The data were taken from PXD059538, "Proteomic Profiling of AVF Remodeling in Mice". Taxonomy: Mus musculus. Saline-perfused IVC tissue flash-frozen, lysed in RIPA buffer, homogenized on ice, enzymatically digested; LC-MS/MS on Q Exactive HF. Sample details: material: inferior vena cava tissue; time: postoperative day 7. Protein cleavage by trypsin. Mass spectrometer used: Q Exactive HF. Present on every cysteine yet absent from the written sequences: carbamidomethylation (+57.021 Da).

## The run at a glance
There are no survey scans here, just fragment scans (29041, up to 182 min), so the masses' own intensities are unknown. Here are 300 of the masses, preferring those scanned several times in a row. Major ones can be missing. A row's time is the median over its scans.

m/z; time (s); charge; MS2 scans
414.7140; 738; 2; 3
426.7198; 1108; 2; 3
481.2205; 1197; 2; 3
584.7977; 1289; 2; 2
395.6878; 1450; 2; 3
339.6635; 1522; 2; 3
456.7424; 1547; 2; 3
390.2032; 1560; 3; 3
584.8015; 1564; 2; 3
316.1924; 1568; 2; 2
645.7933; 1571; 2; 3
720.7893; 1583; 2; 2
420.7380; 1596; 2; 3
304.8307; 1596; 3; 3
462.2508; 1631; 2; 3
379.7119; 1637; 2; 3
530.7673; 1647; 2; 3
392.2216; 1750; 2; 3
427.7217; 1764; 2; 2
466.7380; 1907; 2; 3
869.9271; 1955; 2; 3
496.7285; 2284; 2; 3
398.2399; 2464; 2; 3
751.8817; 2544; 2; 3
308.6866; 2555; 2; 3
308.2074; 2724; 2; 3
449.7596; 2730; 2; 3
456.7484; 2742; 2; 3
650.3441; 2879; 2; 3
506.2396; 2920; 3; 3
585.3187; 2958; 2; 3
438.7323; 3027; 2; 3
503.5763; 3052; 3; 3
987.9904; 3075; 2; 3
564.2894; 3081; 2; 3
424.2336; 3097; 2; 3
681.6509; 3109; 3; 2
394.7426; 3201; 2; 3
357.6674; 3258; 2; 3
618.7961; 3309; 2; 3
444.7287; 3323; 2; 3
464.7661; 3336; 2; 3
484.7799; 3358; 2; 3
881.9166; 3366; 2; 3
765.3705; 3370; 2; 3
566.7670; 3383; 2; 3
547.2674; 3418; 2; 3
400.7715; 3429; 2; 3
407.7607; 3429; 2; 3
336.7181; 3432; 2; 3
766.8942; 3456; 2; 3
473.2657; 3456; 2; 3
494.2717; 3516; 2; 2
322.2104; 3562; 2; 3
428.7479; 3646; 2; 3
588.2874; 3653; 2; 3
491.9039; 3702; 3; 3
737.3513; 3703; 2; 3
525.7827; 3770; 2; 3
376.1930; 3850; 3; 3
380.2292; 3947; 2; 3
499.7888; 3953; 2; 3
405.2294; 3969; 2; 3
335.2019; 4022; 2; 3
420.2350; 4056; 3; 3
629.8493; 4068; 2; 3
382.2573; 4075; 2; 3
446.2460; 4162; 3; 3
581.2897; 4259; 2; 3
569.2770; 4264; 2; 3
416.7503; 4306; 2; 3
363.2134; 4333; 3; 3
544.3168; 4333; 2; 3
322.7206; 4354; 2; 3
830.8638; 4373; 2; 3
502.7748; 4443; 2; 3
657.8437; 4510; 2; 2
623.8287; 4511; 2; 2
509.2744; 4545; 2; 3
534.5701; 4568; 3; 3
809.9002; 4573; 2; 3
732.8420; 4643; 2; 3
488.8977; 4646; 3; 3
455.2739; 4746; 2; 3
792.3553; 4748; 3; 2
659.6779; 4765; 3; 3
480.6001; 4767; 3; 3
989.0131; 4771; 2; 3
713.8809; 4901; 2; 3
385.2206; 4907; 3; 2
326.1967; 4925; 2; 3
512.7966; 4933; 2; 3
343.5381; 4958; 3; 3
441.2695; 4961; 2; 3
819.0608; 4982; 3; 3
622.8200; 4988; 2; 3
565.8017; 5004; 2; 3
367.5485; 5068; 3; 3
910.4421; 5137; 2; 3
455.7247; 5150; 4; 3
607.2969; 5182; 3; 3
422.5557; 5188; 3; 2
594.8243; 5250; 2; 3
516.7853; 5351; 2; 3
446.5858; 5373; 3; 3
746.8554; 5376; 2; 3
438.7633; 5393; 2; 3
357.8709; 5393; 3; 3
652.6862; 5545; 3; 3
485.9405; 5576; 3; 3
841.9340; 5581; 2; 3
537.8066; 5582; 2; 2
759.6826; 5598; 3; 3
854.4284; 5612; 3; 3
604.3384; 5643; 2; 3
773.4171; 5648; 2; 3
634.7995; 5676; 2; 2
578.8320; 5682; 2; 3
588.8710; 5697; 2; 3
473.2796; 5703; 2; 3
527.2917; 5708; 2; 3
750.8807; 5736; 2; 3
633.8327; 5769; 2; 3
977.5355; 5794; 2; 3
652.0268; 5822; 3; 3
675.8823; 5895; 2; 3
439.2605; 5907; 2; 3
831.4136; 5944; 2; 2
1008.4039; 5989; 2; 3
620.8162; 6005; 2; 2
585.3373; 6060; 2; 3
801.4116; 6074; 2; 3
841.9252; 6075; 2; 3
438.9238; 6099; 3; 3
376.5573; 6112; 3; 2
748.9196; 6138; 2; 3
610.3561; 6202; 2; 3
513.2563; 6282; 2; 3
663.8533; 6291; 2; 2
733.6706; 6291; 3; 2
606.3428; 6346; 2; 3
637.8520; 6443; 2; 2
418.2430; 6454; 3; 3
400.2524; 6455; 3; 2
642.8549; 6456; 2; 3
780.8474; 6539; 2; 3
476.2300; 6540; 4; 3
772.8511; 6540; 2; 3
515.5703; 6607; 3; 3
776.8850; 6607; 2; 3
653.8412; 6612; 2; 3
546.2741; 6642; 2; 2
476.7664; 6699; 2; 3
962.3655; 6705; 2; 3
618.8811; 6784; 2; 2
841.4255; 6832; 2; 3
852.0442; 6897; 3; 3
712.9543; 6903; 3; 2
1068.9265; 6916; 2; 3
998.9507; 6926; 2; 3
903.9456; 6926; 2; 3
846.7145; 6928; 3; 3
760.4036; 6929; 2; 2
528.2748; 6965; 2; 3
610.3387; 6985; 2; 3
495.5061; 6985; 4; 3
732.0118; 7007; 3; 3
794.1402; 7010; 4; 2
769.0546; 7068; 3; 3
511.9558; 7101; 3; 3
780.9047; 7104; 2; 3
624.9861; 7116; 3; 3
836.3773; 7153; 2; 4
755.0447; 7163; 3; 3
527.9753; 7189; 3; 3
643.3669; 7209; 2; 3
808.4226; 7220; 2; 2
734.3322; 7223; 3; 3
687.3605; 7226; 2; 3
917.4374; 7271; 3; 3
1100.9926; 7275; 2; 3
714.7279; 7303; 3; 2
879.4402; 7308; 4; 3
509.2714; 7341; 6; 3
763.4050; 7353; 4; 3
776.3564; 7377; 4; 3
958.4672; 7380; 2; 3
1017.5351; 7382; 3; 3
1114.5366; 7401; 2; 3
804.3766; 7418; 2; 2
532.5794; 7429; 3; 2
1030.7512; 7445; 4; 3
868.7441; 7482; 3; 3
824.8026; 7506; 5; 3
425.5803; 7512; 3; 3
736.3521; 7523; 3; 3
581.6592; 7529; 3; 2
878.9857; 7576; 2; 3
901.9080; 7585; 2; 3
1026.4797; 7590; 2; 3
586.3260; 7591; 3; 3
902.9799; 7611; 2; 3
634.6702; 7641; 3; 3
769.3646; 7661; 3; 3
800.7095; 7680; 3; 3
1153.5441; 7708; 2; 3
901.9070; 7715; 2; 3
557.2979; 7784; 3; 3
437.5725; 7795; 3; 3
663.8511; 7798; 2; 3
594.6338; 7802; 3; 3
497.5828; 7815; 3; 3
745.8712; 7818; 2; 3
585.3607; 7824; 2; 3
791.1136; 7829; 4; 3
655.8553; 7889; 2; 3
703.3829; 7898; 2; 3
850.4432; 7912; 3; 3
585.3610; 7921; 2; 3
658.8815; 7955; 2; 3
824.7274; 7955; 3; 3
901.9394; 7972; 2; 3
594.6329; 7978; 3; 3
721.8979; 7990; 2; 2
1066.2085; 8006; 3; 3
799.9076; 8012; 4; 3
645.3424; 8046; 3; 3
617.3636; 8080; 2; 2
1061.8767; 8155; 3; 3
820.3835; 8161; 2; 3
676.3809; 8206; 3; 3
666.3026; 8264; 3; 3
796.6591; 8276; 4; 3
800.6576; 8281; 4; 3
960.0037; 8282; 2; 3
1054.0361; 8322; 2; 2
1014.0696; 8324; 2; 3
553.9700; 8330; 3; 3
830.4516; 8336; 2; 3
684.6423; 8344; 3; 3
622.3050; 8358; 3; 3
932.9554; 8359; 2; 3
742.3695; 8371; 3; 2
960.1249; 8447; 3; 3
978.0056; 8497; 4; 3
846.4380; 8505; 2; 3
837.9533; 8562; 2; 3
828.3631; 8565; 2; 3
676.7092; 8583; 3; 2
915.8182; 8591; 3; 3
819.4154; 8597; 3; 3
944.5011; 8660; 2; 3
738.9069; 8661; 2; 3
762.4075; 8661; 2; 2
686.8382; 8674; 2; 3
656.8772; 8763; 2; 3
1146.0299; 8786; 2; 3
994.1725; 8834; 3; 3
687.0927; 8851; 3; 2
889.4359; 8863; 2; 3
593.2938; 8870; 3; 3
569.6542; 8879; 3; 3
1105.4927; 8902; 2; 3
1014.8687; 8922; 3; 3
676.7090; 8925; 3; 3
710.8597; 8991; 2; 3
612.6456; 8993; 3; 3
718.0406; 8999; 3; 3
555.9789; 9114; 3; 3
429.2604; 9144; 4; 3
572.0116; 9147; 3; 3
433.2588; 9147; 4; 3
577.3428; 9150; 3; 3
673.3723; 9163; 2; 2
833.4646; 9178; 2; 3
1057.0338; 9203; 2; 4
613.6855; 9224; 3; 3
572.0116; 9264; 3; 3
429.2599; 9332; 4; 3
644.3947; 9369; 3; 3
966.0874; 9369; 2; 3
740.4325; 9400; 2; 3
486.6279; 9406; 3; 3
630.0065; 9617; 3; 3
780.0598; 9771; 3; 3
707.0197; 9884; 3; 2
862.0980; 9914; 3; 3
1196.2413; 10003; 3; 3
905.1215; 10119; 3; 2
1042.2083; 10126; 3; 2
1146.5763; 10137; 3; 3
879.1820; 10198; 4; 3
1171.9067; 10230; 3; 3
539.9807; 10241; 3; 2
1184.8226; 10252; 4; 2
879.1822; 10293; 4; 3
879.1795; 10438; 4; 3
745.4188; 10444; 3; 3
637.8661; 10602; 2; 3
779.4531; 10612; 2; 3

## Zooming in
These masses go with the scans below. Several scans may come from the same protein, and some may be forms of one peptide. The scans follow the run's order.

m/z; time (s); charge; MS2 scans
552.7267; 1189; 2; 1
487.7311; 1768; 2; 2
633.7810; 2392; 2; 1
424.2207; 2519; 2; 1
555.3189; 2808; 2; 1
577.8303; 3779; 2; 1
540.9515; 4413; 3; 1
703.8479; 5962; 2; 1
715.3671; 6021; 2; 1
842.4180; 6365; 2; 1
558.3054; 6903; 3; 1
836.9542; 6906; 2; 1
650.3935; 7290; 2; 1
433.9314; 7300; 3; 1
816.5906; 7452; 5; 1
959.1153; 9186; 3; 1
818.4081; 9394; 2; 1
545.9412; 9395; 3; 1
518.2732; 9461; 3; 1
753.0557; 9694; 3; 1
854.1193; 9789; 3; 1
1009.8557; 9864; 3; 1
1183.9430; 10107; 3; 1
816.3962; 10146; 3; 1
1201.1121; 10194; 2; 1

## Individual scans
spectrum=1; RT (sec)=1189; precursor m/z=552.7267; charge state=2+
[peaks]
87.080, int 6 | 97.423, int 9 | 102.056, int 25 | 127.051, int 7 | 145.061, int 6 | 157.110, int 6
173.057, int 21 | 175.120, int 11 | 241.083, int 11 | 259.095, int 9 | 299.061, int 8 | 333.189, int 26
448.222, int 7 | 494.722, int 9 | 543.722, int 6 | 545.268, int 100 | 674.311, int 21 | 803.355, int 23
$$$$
Proposed sequence: GDEEEPDSAR
Certainty: secure
Ion assignments:
Imm-E 102.06
a2 145.06
y1-18 157.11
b2 173.06
y1 175.12
int(EE-18) 241.08
int(EE) 259.10
y3 333.19
y4 448.22
p-18(2+) 543.72
y5 545.27
y6 674.31
y7 803.36

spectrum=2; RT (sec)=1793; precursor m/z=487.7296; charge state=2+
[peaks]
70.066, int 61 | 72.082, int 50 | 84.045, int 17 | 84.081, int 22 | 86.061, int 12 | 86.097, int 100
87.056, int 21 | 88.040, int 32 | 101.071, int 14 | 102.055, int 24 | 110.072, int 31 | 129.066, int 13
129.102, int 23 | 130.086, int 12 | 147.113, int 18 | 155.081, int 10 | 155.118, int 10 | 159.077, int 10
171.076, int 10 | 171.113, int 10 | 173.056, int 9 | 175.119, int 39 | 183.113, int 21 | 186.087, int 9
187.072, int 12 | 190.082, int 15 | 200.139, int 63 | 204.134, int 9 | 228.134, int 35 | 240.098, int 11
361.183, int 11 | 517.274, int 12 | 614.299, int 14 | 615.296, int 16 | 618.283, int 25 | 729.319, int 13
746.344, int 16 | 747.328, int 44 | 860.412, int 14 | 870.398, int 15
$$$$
Proposed sequence: NLEQEADR
Certainty: secure
Ion assignments:
Imm-E-18 84.05
Imm-L/I 86.10
a1 87.06
Imm-D 88.04
Imm-Q 101.07
Imm-E 102.06
int(AD-28) 159.08
y1 175.12
int(AD) 187.07
a2 200.14
b2 228.13
y3 361.18
y5 618.28
y6-18 729.32
y6 747.33
y7 860.41

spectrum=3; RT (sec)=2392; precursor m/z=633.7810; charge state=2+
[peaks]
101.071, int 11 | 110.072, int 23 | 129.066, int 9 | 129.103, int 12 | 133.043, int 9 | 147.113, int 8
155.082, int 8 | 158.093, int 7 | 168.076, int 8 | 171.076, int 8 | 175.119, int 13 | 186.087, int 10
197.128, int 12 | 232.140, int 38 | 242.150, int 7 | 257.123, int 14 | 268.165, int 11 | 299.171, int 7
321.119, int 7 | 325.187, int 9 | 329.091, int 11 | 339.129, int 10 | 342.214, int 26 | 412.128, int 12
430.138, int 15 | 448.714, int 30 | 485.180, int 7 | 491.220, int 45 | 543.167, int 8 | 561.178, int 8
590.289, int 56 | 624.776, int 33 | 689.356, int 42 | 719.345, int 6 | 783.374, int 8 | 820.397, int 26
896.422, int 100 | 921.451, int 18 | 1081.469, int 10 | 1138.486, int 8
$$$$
Proposed sequence: QGCTMVVGSDGR
Certainty: secure
Ion assignments:
a1 101.07
Imm-C(cam) 133.04
a2 158.09
b2-18 168.08
y1 175.12
b2 186.09
y2 232.14
b3-17 329.09
b4-17 430.14
y5 491.22
b5-17 561.18
y6 590.29
p-18(2+) 624.78
y7 689.36
y8 820.40
y9 921.45
y10 1081.47

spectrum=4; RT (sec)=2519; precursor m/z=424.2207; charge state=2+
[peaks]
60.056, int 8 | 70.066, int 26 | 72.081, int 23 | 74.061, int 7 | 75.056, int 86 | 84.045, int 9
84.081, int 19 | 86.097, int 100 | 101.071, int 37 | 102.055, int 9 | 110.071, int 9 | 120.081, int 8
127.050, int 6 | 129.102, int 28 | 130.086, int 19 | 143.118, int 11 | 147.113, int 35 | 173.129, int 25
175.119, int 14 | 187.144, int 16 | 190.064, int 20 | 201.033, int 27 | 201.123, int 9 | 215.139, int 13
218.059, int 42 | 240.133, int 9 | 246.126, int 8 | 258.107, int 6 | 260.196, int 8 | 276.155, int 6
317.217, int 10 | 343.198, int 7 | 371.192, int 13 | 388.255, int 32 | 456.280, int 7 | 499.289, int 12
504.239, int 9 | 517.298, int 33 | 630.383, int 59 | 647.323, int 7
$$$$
Proposed sequence: GCLEAGIK
Certainty: secure
Ion assignments:
Imm-E-18 84.05
Imm-K-17 84.08
Imm-L/I 86.10
Imm-E 102.06
y1-18 129.10
y1-17 130.09
y1 147.11
a2 190.06
b2 218.06
int(EAG) 258.11
y2 260.20
y3 317.22
int(LEAG) 371.19
y4 388.26
y5-18 499.29
y5 517.30
y6 630.38

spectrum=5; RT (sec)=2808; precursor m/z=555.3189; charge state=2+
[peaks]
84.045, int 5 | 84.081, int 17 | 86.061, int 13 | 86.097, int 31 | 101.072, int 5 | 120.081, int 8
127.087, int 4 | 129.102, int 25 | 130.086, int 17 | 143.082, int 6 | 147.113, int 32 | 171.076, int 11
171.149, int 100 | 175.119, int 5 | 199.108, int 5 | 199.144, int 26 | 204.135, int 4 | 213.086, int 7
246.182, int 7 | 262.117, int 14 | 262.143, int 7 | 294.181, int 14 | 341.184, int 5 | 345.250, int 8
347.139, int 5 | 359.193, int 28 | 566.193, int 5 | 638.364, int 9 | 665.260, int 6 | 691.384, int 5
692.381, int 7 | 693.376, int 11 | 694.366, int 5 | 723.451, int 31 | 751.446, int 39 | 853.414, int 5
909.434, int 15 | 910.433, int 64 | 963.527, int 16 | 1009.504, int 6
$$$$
Proposed sequence: LPRPSSLPDK
Certainty: probable
Ion assignments:
Imm-K-17 84.08
Imm-L/I 86.10
y1-18 129.10
y1-17 130.09
y1 147.11
y2 262.14
y3-18 341.18
y3 359.19
b6 638.36
a7 723.45
b7 751.45
b9 963.53

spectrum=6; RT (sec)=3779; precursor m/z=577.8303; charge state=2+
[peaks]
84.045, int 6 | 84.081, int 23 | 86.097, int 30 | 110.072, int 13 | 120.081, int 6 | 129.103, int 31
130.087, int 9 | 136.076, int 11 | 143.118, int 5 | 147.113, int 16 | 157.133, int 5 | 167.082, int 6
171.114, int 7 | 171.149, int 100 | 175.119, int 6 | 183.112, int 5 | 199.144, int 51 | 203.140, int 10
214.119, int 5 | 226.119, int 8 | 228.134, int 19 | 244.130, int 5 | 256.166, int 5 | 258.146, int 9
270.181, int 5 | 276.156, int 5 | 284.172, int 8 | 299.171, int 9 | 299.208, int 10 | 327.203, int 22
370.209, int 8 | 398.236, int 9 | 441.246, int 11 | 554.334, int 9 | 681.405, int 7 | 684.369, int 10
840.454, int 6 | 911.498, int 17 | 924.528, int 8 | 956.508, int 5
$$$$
Proposed sequence: KVDKATHVEK
Certainty: favoured
Ion assignments:
Imm-E-18 84.05
Imm-K-17 84.08
Imm-H 110.07
y1-18 129.10
y1-17 130.09
y1 147.11
y2-18 258.15
y2 276.16
y6 684.37

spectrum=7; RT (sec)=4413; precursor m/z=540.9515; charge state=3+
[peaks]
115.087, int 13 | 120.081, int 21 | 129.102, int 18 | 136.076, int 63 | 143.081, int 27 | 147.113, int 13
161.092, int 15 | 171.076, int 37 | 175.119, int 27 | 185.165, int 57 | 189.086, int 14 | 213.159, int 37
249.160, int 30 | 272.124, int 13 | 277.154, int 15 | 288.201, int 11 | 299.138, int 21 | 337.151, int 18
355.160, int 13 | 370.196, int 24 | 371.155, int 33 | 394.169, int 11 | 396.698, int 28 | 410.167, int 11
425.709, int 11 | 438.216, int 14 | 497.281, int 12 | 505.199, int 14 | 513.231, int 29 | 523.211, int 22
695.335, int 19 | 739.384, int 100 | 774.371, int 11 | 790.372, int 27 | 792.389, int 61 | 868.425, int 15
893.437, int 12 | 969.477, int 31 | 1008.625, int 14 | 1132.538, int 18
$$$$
Proposed sequence: VILYYTEPGSHVSR
Certainty: probable
Ion assignments:
Imm-Y 136.08
y1 175.12
a2 185.17
b2 213.16
y7(2+) 370.20
int(EPGS) 371.16
y8-18(2+) 425.71
y7 739.38
y8 868.43
y9 969.48
y10 1132.54

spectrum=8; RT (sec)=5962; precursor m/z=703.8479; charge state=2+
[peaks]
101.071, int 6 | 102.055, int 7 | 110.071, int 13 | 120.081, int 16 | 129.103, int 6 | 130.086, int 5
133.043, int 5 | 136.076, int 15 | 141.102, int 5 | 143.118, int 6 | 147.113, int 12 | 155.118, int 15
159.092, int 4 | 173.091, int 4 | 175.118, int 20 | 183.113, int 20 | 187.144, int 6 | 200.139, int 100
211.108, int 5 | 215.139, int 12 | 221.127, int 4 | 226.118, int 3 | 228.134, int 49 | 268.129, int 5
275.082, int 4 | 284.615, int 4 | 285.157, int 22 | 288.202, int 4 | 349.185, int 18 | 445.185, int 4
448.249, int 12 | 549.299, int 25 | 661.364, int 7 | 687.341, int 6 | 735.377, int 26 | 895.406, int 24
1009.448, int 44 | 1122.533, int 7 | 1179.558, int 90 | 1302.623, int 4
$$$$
Proposed sequence: NIGLNCWTVSSR
Certainty: secure
Ion assignments:
Imm-C(cam) 133.04
Imm-W 159.09
y1 175.12
a2 200.14
b2-17 211.11
b2 228.13
b3-17 268.13
int(NC) 275.08
b3 285.16
y3 349.19
int(GLNC) 445.19
y4 448.25
y5 549.30
y6 735.38
y7 895.41
y8 1009.45
y9 1122.53
y10 1179.56

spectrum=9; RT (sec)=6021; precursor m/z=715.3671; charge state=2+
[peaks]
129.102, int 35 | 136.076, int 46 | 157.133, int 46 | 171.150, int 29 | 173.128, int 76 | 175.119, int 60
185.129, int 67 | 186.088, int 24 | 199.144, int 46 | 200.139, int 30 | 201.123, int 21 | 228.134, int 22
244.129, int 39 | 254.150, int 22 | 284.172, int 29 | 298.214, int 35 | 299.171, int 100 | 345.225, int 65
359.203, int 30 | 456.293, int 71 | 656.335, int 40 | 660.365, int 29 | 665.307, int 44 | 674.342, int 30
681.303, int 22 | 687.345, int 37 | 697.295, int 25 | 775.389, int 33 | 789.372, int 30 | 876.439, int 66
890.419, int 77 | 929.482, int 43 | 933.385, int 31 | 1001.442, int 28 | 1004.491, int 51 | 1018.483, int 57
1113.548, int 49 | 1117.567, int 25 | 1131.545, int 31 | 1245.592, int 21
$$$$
Proposed sequence: AVQLNETLGNQDK
Certainty: probable
Ion assignments:
y1-18 129.10
y2-18 244.13
b3 299.17
y6-18 656.34
y6 674.34
y7 775.39
y9-17 1001.44
y9 1018.48
y10-18 1113.55
y10 1131.55

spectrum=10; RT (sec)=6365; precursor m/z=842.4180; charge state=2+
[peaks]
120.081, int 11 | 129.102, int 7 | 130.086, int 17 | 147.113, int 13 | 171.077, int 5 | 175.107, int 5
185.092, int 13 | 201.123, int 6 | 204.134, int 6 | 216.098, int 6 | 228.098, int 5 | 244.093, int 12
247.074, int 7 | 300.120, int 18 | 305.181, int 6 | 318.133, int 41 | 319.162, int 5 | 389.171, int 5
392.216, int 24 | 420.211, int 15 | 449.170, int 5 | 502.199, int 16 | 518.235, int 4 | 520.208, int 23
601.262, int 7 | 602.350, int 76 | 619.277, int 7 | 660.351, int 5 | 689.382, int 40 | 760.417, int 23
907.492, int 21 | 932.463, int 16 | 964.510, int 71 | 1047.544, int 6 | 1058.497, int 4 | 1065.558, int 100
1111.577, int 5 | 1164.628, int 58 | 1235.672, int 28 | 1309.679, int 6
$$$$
Proposed sequence: TTDMAVTGFASPLSTGK
Certainty: secure
Ion assignments:
Imm-F 120.08
y1-18 129.10
y1-17 130.09
y1 147.11
a2 175.11
b2-18 185.09
int(VT) 201.12
y2 204.13
int(DM) 247.07
b3-18 300.12
y3 305.18
b3 318.13
y4 392.22
b4 449.17
b5-18 502.20
b5 520.21
b6-18 601.26
y6 602.35
b6 619.28
y7 689.38
y8 760.42
y9 907.49
y10 964.51
y11-18 1047.54
y11 1065.56
y12 1164.63
y13 1235.67

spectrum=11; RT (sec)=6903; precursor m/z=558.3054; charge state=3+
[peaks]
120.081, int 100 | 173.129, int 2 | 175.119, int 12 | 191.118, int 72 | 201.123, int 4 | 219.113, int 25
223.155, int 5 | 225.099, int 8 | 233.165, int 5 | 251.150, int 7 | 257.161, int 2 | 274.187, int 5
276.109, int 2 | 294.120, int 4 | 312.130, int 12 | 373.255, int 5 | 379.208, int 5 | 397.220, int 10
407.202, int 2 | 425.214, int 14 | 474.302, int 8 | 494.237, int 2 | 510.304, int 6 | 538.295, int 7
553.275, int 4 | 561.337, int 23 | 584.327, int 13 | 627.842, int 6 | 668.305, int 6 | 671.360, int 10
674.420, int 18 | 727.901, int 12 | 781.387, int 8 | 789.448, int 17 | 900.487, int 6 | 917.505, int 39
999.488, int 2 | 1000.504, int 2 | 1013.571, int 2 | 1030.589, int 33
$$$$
Proposed sequence: AFLSSHLQDLSTVVR
Certainty: secure
Ion assignments:
Imm-F 120.08
int(LS-28) 173.13
y1 175.12
a2 191.12
int(LS) 201.12
b2 219.11
int(HL-28) 223.16
int(SH) 225.10
int(HL) 251.15
y2-17 257.16
y2 274.19
int(SSH-18) 294.12
int(SSH) 312.13
y3 373.26
int(HLQ) 379.21
int(LSSH) 425.21
y4 474.30
int(HLQD) 494.24
y5 561.34
y10(2+) 584.33
y11(2+) 627.84
y12(2+) 671.36
y6 674.42
y13(2+) 727.90
y7 789.45
y8-17 900.49
y8 917.51
b9 999.49
y9-17 1013.57
y9 1030.59

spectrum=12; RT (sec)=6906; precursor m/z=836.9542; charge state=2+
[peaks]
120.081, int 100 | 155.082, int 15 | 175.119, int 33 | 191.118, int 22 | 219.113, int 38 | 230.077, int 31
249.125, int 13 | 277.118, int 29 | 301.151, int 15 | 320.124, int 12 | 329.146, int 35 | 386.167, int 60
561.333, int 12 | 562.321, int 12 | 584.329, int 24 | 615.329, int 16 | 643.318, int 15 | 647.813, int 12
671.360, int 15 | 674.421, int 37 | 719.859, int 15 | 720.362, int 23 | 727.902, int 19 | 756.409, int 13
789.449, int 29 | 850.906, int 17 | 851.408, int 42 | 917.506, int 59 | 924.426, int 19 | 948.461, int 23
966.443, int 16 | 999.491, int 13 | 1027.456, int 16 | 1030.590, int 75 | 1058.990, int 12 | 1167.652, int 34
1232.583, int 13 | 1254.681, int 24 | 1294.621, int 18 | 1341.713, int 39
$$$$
The same neutral mass as scan 11, at another charge and at about the same time. Shared peaks include scan 11's y5, y6, y7, y8, y9, y10(2+), y12(2+) and y13(2+).
Proposed sequence: AFLSSHLQDLSTVVR
Certainty: secure
Ion assignments:
Imm-F 120.08
y1 175.12
a2 191.12
b2 219.11
y5 561.33
y10(2+) 584.33
a6 615.33
b6 643.32
y12(2+) 671.36
y6 674.42
y13(2+) 727.90
b7 756.41
y7 789.45
y8 917.51
b9 999.49
y9 1030.59
y10 1167.65
y11 1254.68
y12 1341.71

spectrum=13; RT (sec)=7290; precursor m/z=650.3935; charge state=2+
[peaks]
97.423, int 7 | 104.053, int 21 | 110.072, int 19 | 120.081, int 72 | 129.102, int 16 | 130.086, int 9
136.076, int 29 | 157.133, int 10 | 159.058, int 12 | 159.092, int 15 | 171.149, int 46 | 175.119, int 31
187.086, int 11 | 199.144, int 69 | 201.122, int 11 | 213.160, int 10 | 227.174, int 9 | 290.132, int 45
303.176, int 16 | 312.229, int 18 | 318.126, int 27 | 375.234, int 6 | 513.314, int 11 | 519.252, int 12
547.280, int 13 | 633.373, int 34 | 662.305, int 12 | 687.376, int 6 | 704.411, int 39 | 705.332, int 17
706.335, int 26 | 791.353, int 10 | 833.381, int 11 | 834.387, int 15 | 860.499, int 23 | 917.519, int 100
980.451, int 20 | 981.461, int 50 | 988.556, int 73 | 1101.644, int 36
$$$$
Proposed sequence: VVLAGGVAPTLFR
Certainty: secure
Ion assignments:
Imm-F 120.08
a2 171.15
y1 175.12
b2 199.14
int(VL) 213.16
b3 312.23
y5 633.37
y6-17 687.38
y6 704.41
y8 860.50
y9 917.52
y10 988.56
y11 1101.64

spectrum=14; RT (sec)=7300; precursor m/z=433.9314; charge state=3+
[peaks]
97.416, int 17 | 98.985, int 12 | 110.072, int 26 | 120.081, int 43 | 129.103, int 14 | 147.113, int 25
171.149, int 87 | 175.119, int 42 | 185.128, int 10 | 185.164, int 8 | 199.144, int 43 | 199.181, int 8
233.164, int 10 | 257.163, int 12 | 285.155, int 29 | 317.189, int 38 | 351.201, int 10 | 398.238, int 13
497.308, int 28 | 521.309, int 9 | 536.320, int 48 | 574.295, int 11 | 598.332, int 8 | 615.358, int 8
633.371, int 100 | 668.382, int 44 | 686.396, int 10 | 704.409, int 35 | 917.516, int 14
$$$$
The same neutral mass as scan 13, in a different charge state and at about the same time. The peaks in common include that scan's b2, y1, y5, y6 and y9.
Proposed sequence: VVLAGGVAPTLFR
Certainty: secure
Ion assignments:
Imm-F 120.08
a2 171.15
y1 175.12
int(LA) 185.13
b2 199.14
int(AGGV) 285.16
y5(2+) 317.19
b6 497.31
y4 536.32
y5-18 615.36
y5 633.37
y6-18 686.40
y6 704.41
y9 917.52

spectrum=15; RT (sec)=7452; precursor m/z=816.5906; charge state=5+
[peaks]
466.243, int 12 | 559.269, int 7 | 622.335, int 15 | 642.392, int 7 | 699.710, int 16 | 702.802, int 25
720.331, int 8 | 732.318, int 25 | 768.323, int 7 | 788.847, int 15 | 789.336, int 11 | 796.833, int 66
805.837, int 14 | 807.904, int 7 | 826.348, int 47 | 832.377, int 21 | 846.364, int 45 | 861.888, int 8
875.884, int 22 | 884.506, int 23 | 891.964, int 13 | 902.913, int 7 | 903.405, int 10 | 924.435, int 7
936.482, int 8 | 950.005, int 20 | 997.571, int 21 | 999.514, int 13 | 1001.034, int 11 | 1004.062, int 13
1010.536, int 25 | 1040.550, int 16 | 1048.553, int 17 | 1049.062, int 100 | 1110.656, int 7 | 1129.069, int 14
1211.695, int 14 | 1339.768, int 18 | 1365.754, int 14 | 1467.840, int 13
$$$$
Proposed sequence: no reliable match

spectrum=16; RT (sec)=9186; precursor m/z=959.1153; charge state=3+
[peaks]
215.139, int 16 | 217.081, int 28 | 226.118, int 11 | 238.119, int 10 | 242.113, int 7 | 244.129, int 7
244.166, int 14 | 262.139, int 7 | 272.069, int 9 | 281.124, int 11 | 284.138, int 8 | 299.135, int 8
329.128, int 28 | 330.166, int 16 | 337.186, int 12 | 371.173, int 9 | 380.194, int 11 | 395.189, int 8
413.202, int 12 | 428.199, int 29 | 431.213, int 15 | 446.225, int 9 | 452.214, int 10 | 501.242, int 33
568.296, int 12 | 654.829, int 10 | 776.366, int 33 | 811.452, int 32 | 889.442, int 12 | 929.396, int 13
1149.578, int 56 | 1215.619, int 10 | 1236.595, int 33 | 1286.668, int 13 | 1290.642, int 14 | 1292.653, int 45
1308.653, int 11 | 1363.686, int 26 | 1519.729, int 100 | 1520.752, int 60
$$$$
Proposed sequence: ECELPNSVPACVPWSPYLFQPNDR
Certainty: probable
Ion assignments:
b2-18 272.07
int(PNS-18) 281.12
int(PNS) 299.14
int(PAC) 329.13
y4 501.24
y6 776.37
y7 889.44
b8 929.40
y9 1149.58
y10 1236.60
y12 1519.73

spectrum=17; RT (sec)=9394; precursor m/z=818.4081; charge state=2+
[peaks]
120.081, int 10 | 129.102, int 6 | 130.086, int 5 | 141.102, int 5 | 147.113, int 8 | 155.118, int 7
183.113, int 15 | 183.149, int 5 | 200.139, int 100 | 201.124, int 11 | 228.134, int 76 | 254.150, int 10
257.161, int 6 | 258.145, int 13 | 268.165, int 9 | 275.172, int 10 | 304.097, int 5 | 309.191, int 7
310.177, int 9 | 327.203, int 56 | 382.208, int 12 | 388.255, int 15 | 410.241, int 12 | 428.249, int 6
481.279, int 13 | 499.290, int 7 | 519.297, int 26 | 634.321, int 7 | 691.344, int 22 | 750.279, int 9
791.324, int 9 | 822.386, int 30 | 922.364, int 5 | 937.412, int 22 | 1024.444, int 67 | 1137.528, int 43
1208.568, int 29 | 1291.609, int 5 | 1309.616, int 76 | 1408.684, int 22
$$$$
Proposed sequence: NLVTALSDMGDMLQK
Certainty: secure
Ion assignments:
y1-18 129.10
y1-17 130.09
y1 147.11
int(VT-18) 183.11
a2 200.14
int(VT) 201.12
b2 228.13
y2-18 257.16
y2-17 258.15
y2 275.17
int(DMG) 304.10
b3-18 309.19
b3-17 310.18
b3 327.20
y3 388.26
b4-18 410.24
b4 428.25
b5-18 481.28
b5 499.29
y4 519.30
y5 634.32
y6 691.34
y7 822.39
y8 937.41
y9 1024.44
y10 1137.53
y11 1208.57
y12-18 1291.61
y12 1309.62
y13 1408.68

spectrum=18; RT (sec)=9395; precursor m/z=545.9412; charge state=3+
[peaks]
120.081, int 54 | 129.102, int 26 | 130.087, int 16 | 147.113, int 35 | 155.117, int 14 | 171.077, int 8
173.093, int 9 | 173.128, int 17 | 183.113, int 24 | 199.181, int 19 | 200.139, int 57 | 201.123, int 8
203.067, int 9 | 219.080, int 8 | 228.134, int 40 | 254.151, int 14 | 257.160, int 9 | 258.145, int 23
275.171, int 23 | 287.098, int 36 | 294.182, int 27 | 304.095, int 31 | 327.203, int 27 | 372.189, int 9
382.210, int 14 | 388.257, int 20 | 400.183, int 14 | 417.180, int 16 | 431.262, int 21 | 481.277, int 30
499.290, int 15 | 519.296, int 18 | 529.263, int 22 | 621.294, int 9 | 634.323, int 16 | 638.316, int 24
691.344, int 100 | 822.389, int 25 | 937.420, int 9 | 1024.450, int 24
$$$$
The same neutral mass as scan 17, at another charge and at about the same time. The peaks in common include scan 17's y2, y3, y4, y5, y6, y7, y8 and y9.
Proposed sequence: NLVTALSDMGDMLQK
Certainty: secure
Ion assignments:
y1-18 129.10
y1-17 130.09
y1 147.11
int(TA) 173.09
int(VT-28) 173.13
int(VT-18) 183.11
a2 200.14
int(VT) 201.12
int(SD) 203.07
b2 228.13
y2-18 257.16
y2-17 258.15
y2 275.17
int(DMG) 304.10
b3 327.20
y3 388.26
int(GDML) 417.18
b5-18 481.28
b5 499.29
y4 519.30
y5 634.32
y6 691.34
y7 822.39
y8 937.42
y9 1024.45

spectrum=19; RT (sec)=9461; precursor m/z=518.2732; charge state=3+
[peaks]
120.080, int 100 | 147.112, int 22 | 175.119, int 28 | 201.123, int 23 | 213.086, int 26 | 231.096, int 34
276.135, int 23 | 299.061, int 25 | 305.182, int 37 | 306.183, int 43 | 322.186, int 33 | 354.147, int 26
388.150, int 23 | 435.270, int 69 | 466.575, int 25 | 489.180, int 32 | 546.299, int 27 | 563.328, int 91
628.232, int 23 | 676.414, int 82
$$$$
Proposed sequence: TEEEFQLLQIFR
Certainty: secure
Ion assignments:
Imm-F 120.08
y1 175.12
b2-18 213.09
b2 231.10
int(FQ) 276.14
y2 322.19
y3 435.27
b4 489.18
y4-17 546.30
y4 563.33
y5 676.41

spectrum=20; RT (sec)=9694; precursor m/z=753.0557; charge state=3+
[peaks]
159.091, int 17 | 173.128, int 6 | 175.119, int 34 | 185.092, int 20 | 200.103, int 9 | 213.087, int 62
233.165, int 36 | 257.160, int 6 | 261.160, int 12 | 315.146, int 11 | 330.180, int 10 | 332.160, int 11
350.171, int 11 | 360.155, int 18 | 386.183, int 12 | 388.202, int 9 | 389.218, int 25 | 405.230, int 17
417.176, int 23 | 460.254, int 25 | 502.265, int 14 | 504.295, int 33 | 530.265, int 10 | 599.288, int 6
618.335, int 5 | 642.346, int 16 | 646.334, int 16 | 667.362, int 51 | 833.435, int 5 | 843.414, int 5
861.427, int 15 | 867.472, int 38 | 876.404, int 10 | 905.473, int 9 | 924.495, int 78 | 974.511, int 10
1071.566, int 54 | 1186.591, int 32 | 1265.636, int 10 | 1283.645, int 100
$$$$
Proposed sequence: FIQAWQSLPDFGISYVMVR
Certainty: secure
Ion assignments:
Imm-W 159.09
y1 175.12
int(PD-28) 185.09
int(QA) 200.10
int(PD) 213.09
a2 233.17
y2-17 257.16
b2 261.16
int(WQ) 315.15
int(SYV-18) 332.16
int(SYV) 350.17
int(PDF) 360.16
int(QAW) 386.18
y3-17 388.20
b3 389.22
y3 405.23
int(PDFG) 417.18
b4 460.25
y4 504.30
b5 646.33
y5 667.36
a7 833.44
b7-18 843.41
b7 861.43
y7 867.47
y8 924.50
b8 974.51
b9 1071.57
b10 1186.59
y11-18 1265.64
y11 1283.65

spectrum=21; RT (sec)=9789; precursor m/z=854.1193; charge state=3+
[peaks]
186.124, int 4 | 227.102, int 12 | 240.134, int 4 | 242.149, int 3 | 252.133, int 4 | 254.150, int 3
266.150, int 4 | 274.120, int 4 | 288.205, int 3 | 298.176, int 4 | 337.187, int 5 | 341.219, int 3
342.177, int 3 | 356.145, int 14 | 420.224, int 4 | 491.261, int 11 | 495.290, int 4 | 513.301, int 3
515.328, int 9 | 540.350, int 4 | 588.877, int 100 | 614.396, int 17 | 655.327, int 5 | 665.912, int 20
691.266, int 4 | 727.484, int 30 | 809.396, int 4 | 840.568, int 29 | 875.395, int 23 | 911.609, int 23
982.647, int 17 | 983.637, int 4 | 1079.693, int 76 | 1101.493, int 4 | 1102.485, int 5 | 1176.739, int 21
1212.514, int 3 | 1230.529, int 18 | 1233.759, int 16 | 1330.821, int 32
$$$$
Proposed sequence: LAGTGLCSDPEEPGPPAAIIVNLLR
Certainty: secure
Ion assignments:
int(PE) 227.10
int(PAA) 240.13
b3 242.15
int(PGP) 252.13
int(PPA) 266.15
int(LC) 274.12
y2 288.21
int(PPAA) 337.19
int(NLL) 341.22
int(PEE) 356.15
int(PGPPA) 420.22
int(PGPPAA) 491.26
b6-18 495.29
b6 513.30
y4 515.33
y10(2+) 540.35
y11(2+) 588.88
y5 614.40
b7-18 655.33
y13(2+) 665.91
y6 727.48
y7 840.57
b9 875.40
y8 911.61
y9 982.65
y10 1079.69
b11 1101.49
y11 1176.74
b12-18 1212.51
b12 1230.53
y12 1233.76
y13 1330.82

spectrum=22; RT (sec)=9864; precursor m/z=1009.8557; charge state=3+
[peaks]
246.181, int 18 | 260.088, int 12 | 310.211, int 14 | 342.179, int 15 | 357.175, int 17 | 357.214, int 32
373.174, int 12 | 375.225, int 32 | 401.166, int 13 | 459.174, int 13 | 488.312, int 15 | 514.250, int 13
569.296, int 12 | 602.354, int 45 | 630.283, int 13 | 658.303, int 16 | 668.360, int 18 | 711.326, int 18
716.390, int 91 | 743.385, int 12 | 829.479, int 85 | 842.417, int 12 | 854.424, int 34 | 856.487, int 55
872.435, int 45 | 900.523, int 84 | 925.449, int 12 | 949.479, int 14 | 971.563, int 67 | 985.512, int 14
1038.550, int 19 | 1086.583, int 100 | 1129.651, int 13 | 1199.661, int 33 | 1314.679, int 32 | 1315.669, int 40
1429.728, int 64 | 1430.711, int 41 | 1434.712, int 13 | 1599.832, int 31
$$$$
Proposed sequence: LTLSGDVGELASGDLGLDDLDAALNNLEVK
Certainty: secure
Ion assignments:
y2 246.18
int(SGD) 260.09
b3-18 310.21
int(LNN) 342.18
int(NLE) 357.18
y3-18 357.21
int(LSGD) 373.17
y3 375.23
int(DVGE) 401.17
int(DDLD) 459.17
y4 488.31
b6-18 569.30
y5 602.35
b7-18 668.36
y6 716.39
b8 743.39
y7 829.48
b9-18 854.42
b9 872.44
y8 900.52
y9 971.56
b10 985.51
b11-18 1038.55
y10 1086.58
y11 1199.66
y12 1314.68
y13 1429.73
y15 1599.83

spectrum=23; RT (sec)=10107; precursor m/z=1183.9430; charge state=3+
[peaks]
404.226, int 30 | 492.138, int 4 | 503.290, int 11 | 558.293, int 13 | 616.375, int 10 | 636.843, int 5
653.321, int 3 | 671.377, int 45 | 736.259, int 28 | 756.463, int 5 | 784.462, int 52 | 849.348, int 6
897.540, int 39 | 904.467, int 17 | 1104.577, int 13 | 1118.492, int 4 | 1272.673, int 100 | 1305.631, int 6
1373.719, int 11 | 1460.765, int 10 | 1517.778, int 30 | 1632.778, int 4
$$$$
Proposed sequence: LPAFELLIPFSCEDLSSLGSTPASLCQLVTQR
Certainty: probable
Ion assignments:
y3 404.23
int(SCED) 492.14
y4 503.29
b5 558.29
y5 616.38
y11(2+) 636.84
b6 671.38
int(PFSCED) 736.26
a7 756.46
b7 784.46
b8 897.54
y7 904.47
y9 1104.58
y11 1272.67
y12 1373.72
y13 1460.77
b13 1517.78
b14 1632.78

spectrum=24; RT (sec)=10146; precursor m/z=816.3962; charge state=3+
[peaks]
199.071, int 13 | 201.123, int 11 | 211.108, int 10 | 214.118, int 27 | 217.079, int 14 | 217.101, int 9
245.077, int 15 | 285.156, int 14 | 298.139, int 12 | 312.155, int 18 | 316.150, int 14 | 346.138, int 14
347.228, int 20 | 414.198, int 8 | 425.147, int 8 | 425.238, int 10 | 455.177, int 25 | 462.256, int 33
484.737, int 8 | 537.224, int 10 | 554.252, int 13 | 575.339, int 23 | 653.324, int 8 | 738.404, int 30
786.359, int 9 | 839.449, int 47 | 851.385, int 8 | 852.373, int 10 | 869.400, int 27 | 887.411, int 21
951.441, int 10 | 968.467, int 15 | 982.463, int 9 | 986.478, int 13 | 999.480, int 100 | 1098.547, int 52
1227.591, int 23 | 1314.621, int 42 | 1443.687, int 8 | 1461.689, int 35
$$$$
Proposed sequence: VNAEGTVDTVFSEVCTYLDSLK
Certainty: secure
Ion assignments:
int(TV) 201.12
b2 214.12
b3 285.16
int(TVD-18) 298.14
int(TVD) 316.15
y3 347.23
b4 414.20
int(CTY) 425.15
y4 462.26
b6-18 554.25
y5 575.34
b7-18 653.32
y6 738.40
b8 786.36
y7 839.45
b9-18 869.40
b9 887.41
b10-18 968.47
y8-17 982.46
b10 986.48
y8 999.48
y9 1098.55
y10 1227.59
y11 1314.62
y12-18 1443.69
y12 1461.69

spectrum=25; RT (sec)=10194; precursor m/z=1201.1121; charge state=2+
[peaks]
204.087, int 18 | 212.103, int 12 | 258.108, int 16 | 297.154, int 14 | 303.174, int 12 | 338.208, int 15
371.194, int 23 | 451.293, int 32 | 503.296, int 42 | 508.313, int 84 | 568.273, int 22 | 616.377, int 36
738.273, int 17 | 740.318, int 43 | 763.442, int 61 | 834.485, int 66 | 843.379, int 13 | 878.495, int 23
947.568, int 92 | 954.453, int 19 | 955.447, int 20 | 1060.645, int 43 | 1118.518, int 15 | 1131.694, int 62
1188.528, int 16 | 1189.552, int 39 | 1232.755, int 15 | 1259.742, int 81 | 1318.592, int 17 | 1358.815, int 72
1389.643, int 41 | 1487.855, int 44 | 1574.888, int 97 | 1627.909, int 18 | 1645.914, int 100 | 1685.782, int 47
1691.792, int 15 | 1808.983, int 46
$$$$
Proposed sequence: TMADSSYASEVQAILAFLSLQR
Certainty: secure
Ion assignments:
y2 303.17
y4 503.30
y5 616.38
b7-18 738.27
y6 763.44
y7 834.49
y8 947.57
y9 1060.65
y10 1131.69
y11 1259.74
y12 1358.82
y13 1487.86
y14 1574.89
y15-18 1627.91
y15 1645.91
y16 1808.98

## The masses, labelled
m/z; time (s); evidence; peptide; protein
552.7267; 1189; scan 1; GDEEEPDSAR; Pawr
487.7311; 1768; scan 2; NLEQEADR; Lama2
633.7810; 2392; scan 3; QGCTMVVGSDGR; Pgm5
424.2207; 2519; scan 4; GCLEAGIK; Nlrx1
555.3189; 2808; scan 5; LPRPSSLPDK; Fermt3
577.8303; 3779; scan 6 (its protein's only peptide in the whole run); KVDKATHVEK (uncertain); Rnf166, if the peptide is right (rests on one peptide)
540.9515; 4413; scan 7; VILYYTEPGSHVSR; Col15a1
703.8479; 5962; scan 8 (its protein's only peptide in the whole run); NIGLNCWTVSSR; Retn (rests on one peptide)
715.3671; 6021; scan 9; AVQLNETLGNQDK; Lama2
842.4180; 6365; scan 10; TTDMAVTGFASPLSTGK; Col15a1
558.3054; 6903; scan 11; AFLSSHLQDLSTVVR; Col15a1
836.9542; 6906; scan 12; AFLSSHLQDLSTVVR; Col15a1
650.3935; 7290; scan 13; VVLAGGVAPTLFR; Fermt3
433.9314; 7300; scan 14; VVLAGGVAPTLFR; Fermt3
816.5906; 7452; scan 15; unknown; -
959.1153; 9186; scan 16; ECELPNSVPACVPWSPYLFQPNDR; Cfi
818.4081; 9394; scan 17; NLVTALSDMGDMLQK; Col15a1
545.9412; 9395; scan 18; NLVTALSDMGDMLQK; Col15a1
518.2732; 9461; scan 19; TEEEFQLLQIFR; Nlrx1
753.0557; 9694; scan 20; FIQAWQSLPDFGISYVMVR; Fermt3
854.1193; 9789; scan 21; LAGTGLCSDPEEPGPPAAIIVNLLR; Nlrx1
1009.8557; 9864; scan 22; LTLSGDVGELASGDLGLDDLDAALNNLEVK; Fermt3
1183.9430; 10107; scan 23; LPAFELLIPFSCEDLSSLGSTPASLCQLVTQR; Nlrx1
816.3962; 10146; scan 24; VNAEGTVDTVFSEVCTYLDSLK; Ak1
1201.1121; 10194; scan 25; TMADSSYASEVQAILAFLSLQR; Fermt3

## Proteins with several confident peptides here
- Scans 2 and 9: 2 peptides of Laminin subunit alpha-2 (Lama2, Q60675). These scans cover residues 1692-1704 and 2097-2104 of its 3118 residues.
- Scans 4, 19, 21 and 23: 4 peptides of NLR family member X1 (Nlrx1, Q3TL44). These scans cover residues 188-219, 253-277 and 451-470 of its 975 residues.
- Scans 5, 13, 14, 20, 22 and 25: 5 peptides of Fermitin family homolog 3 (Fermt3, Q8K1B8). These scans cover residues 167-179, 213-222, 304-333, 456-477 and 541-559 of its 665 residues.
- Scans 7, 10, 11, 12, 17 and 18: 4 peptides of Collagen alpha-1(XV) chain (Col15a1, O35206). These scans cover residues 134-147, 1112-1126, 1231-1245 and 1323-1339 of its 1367 residues.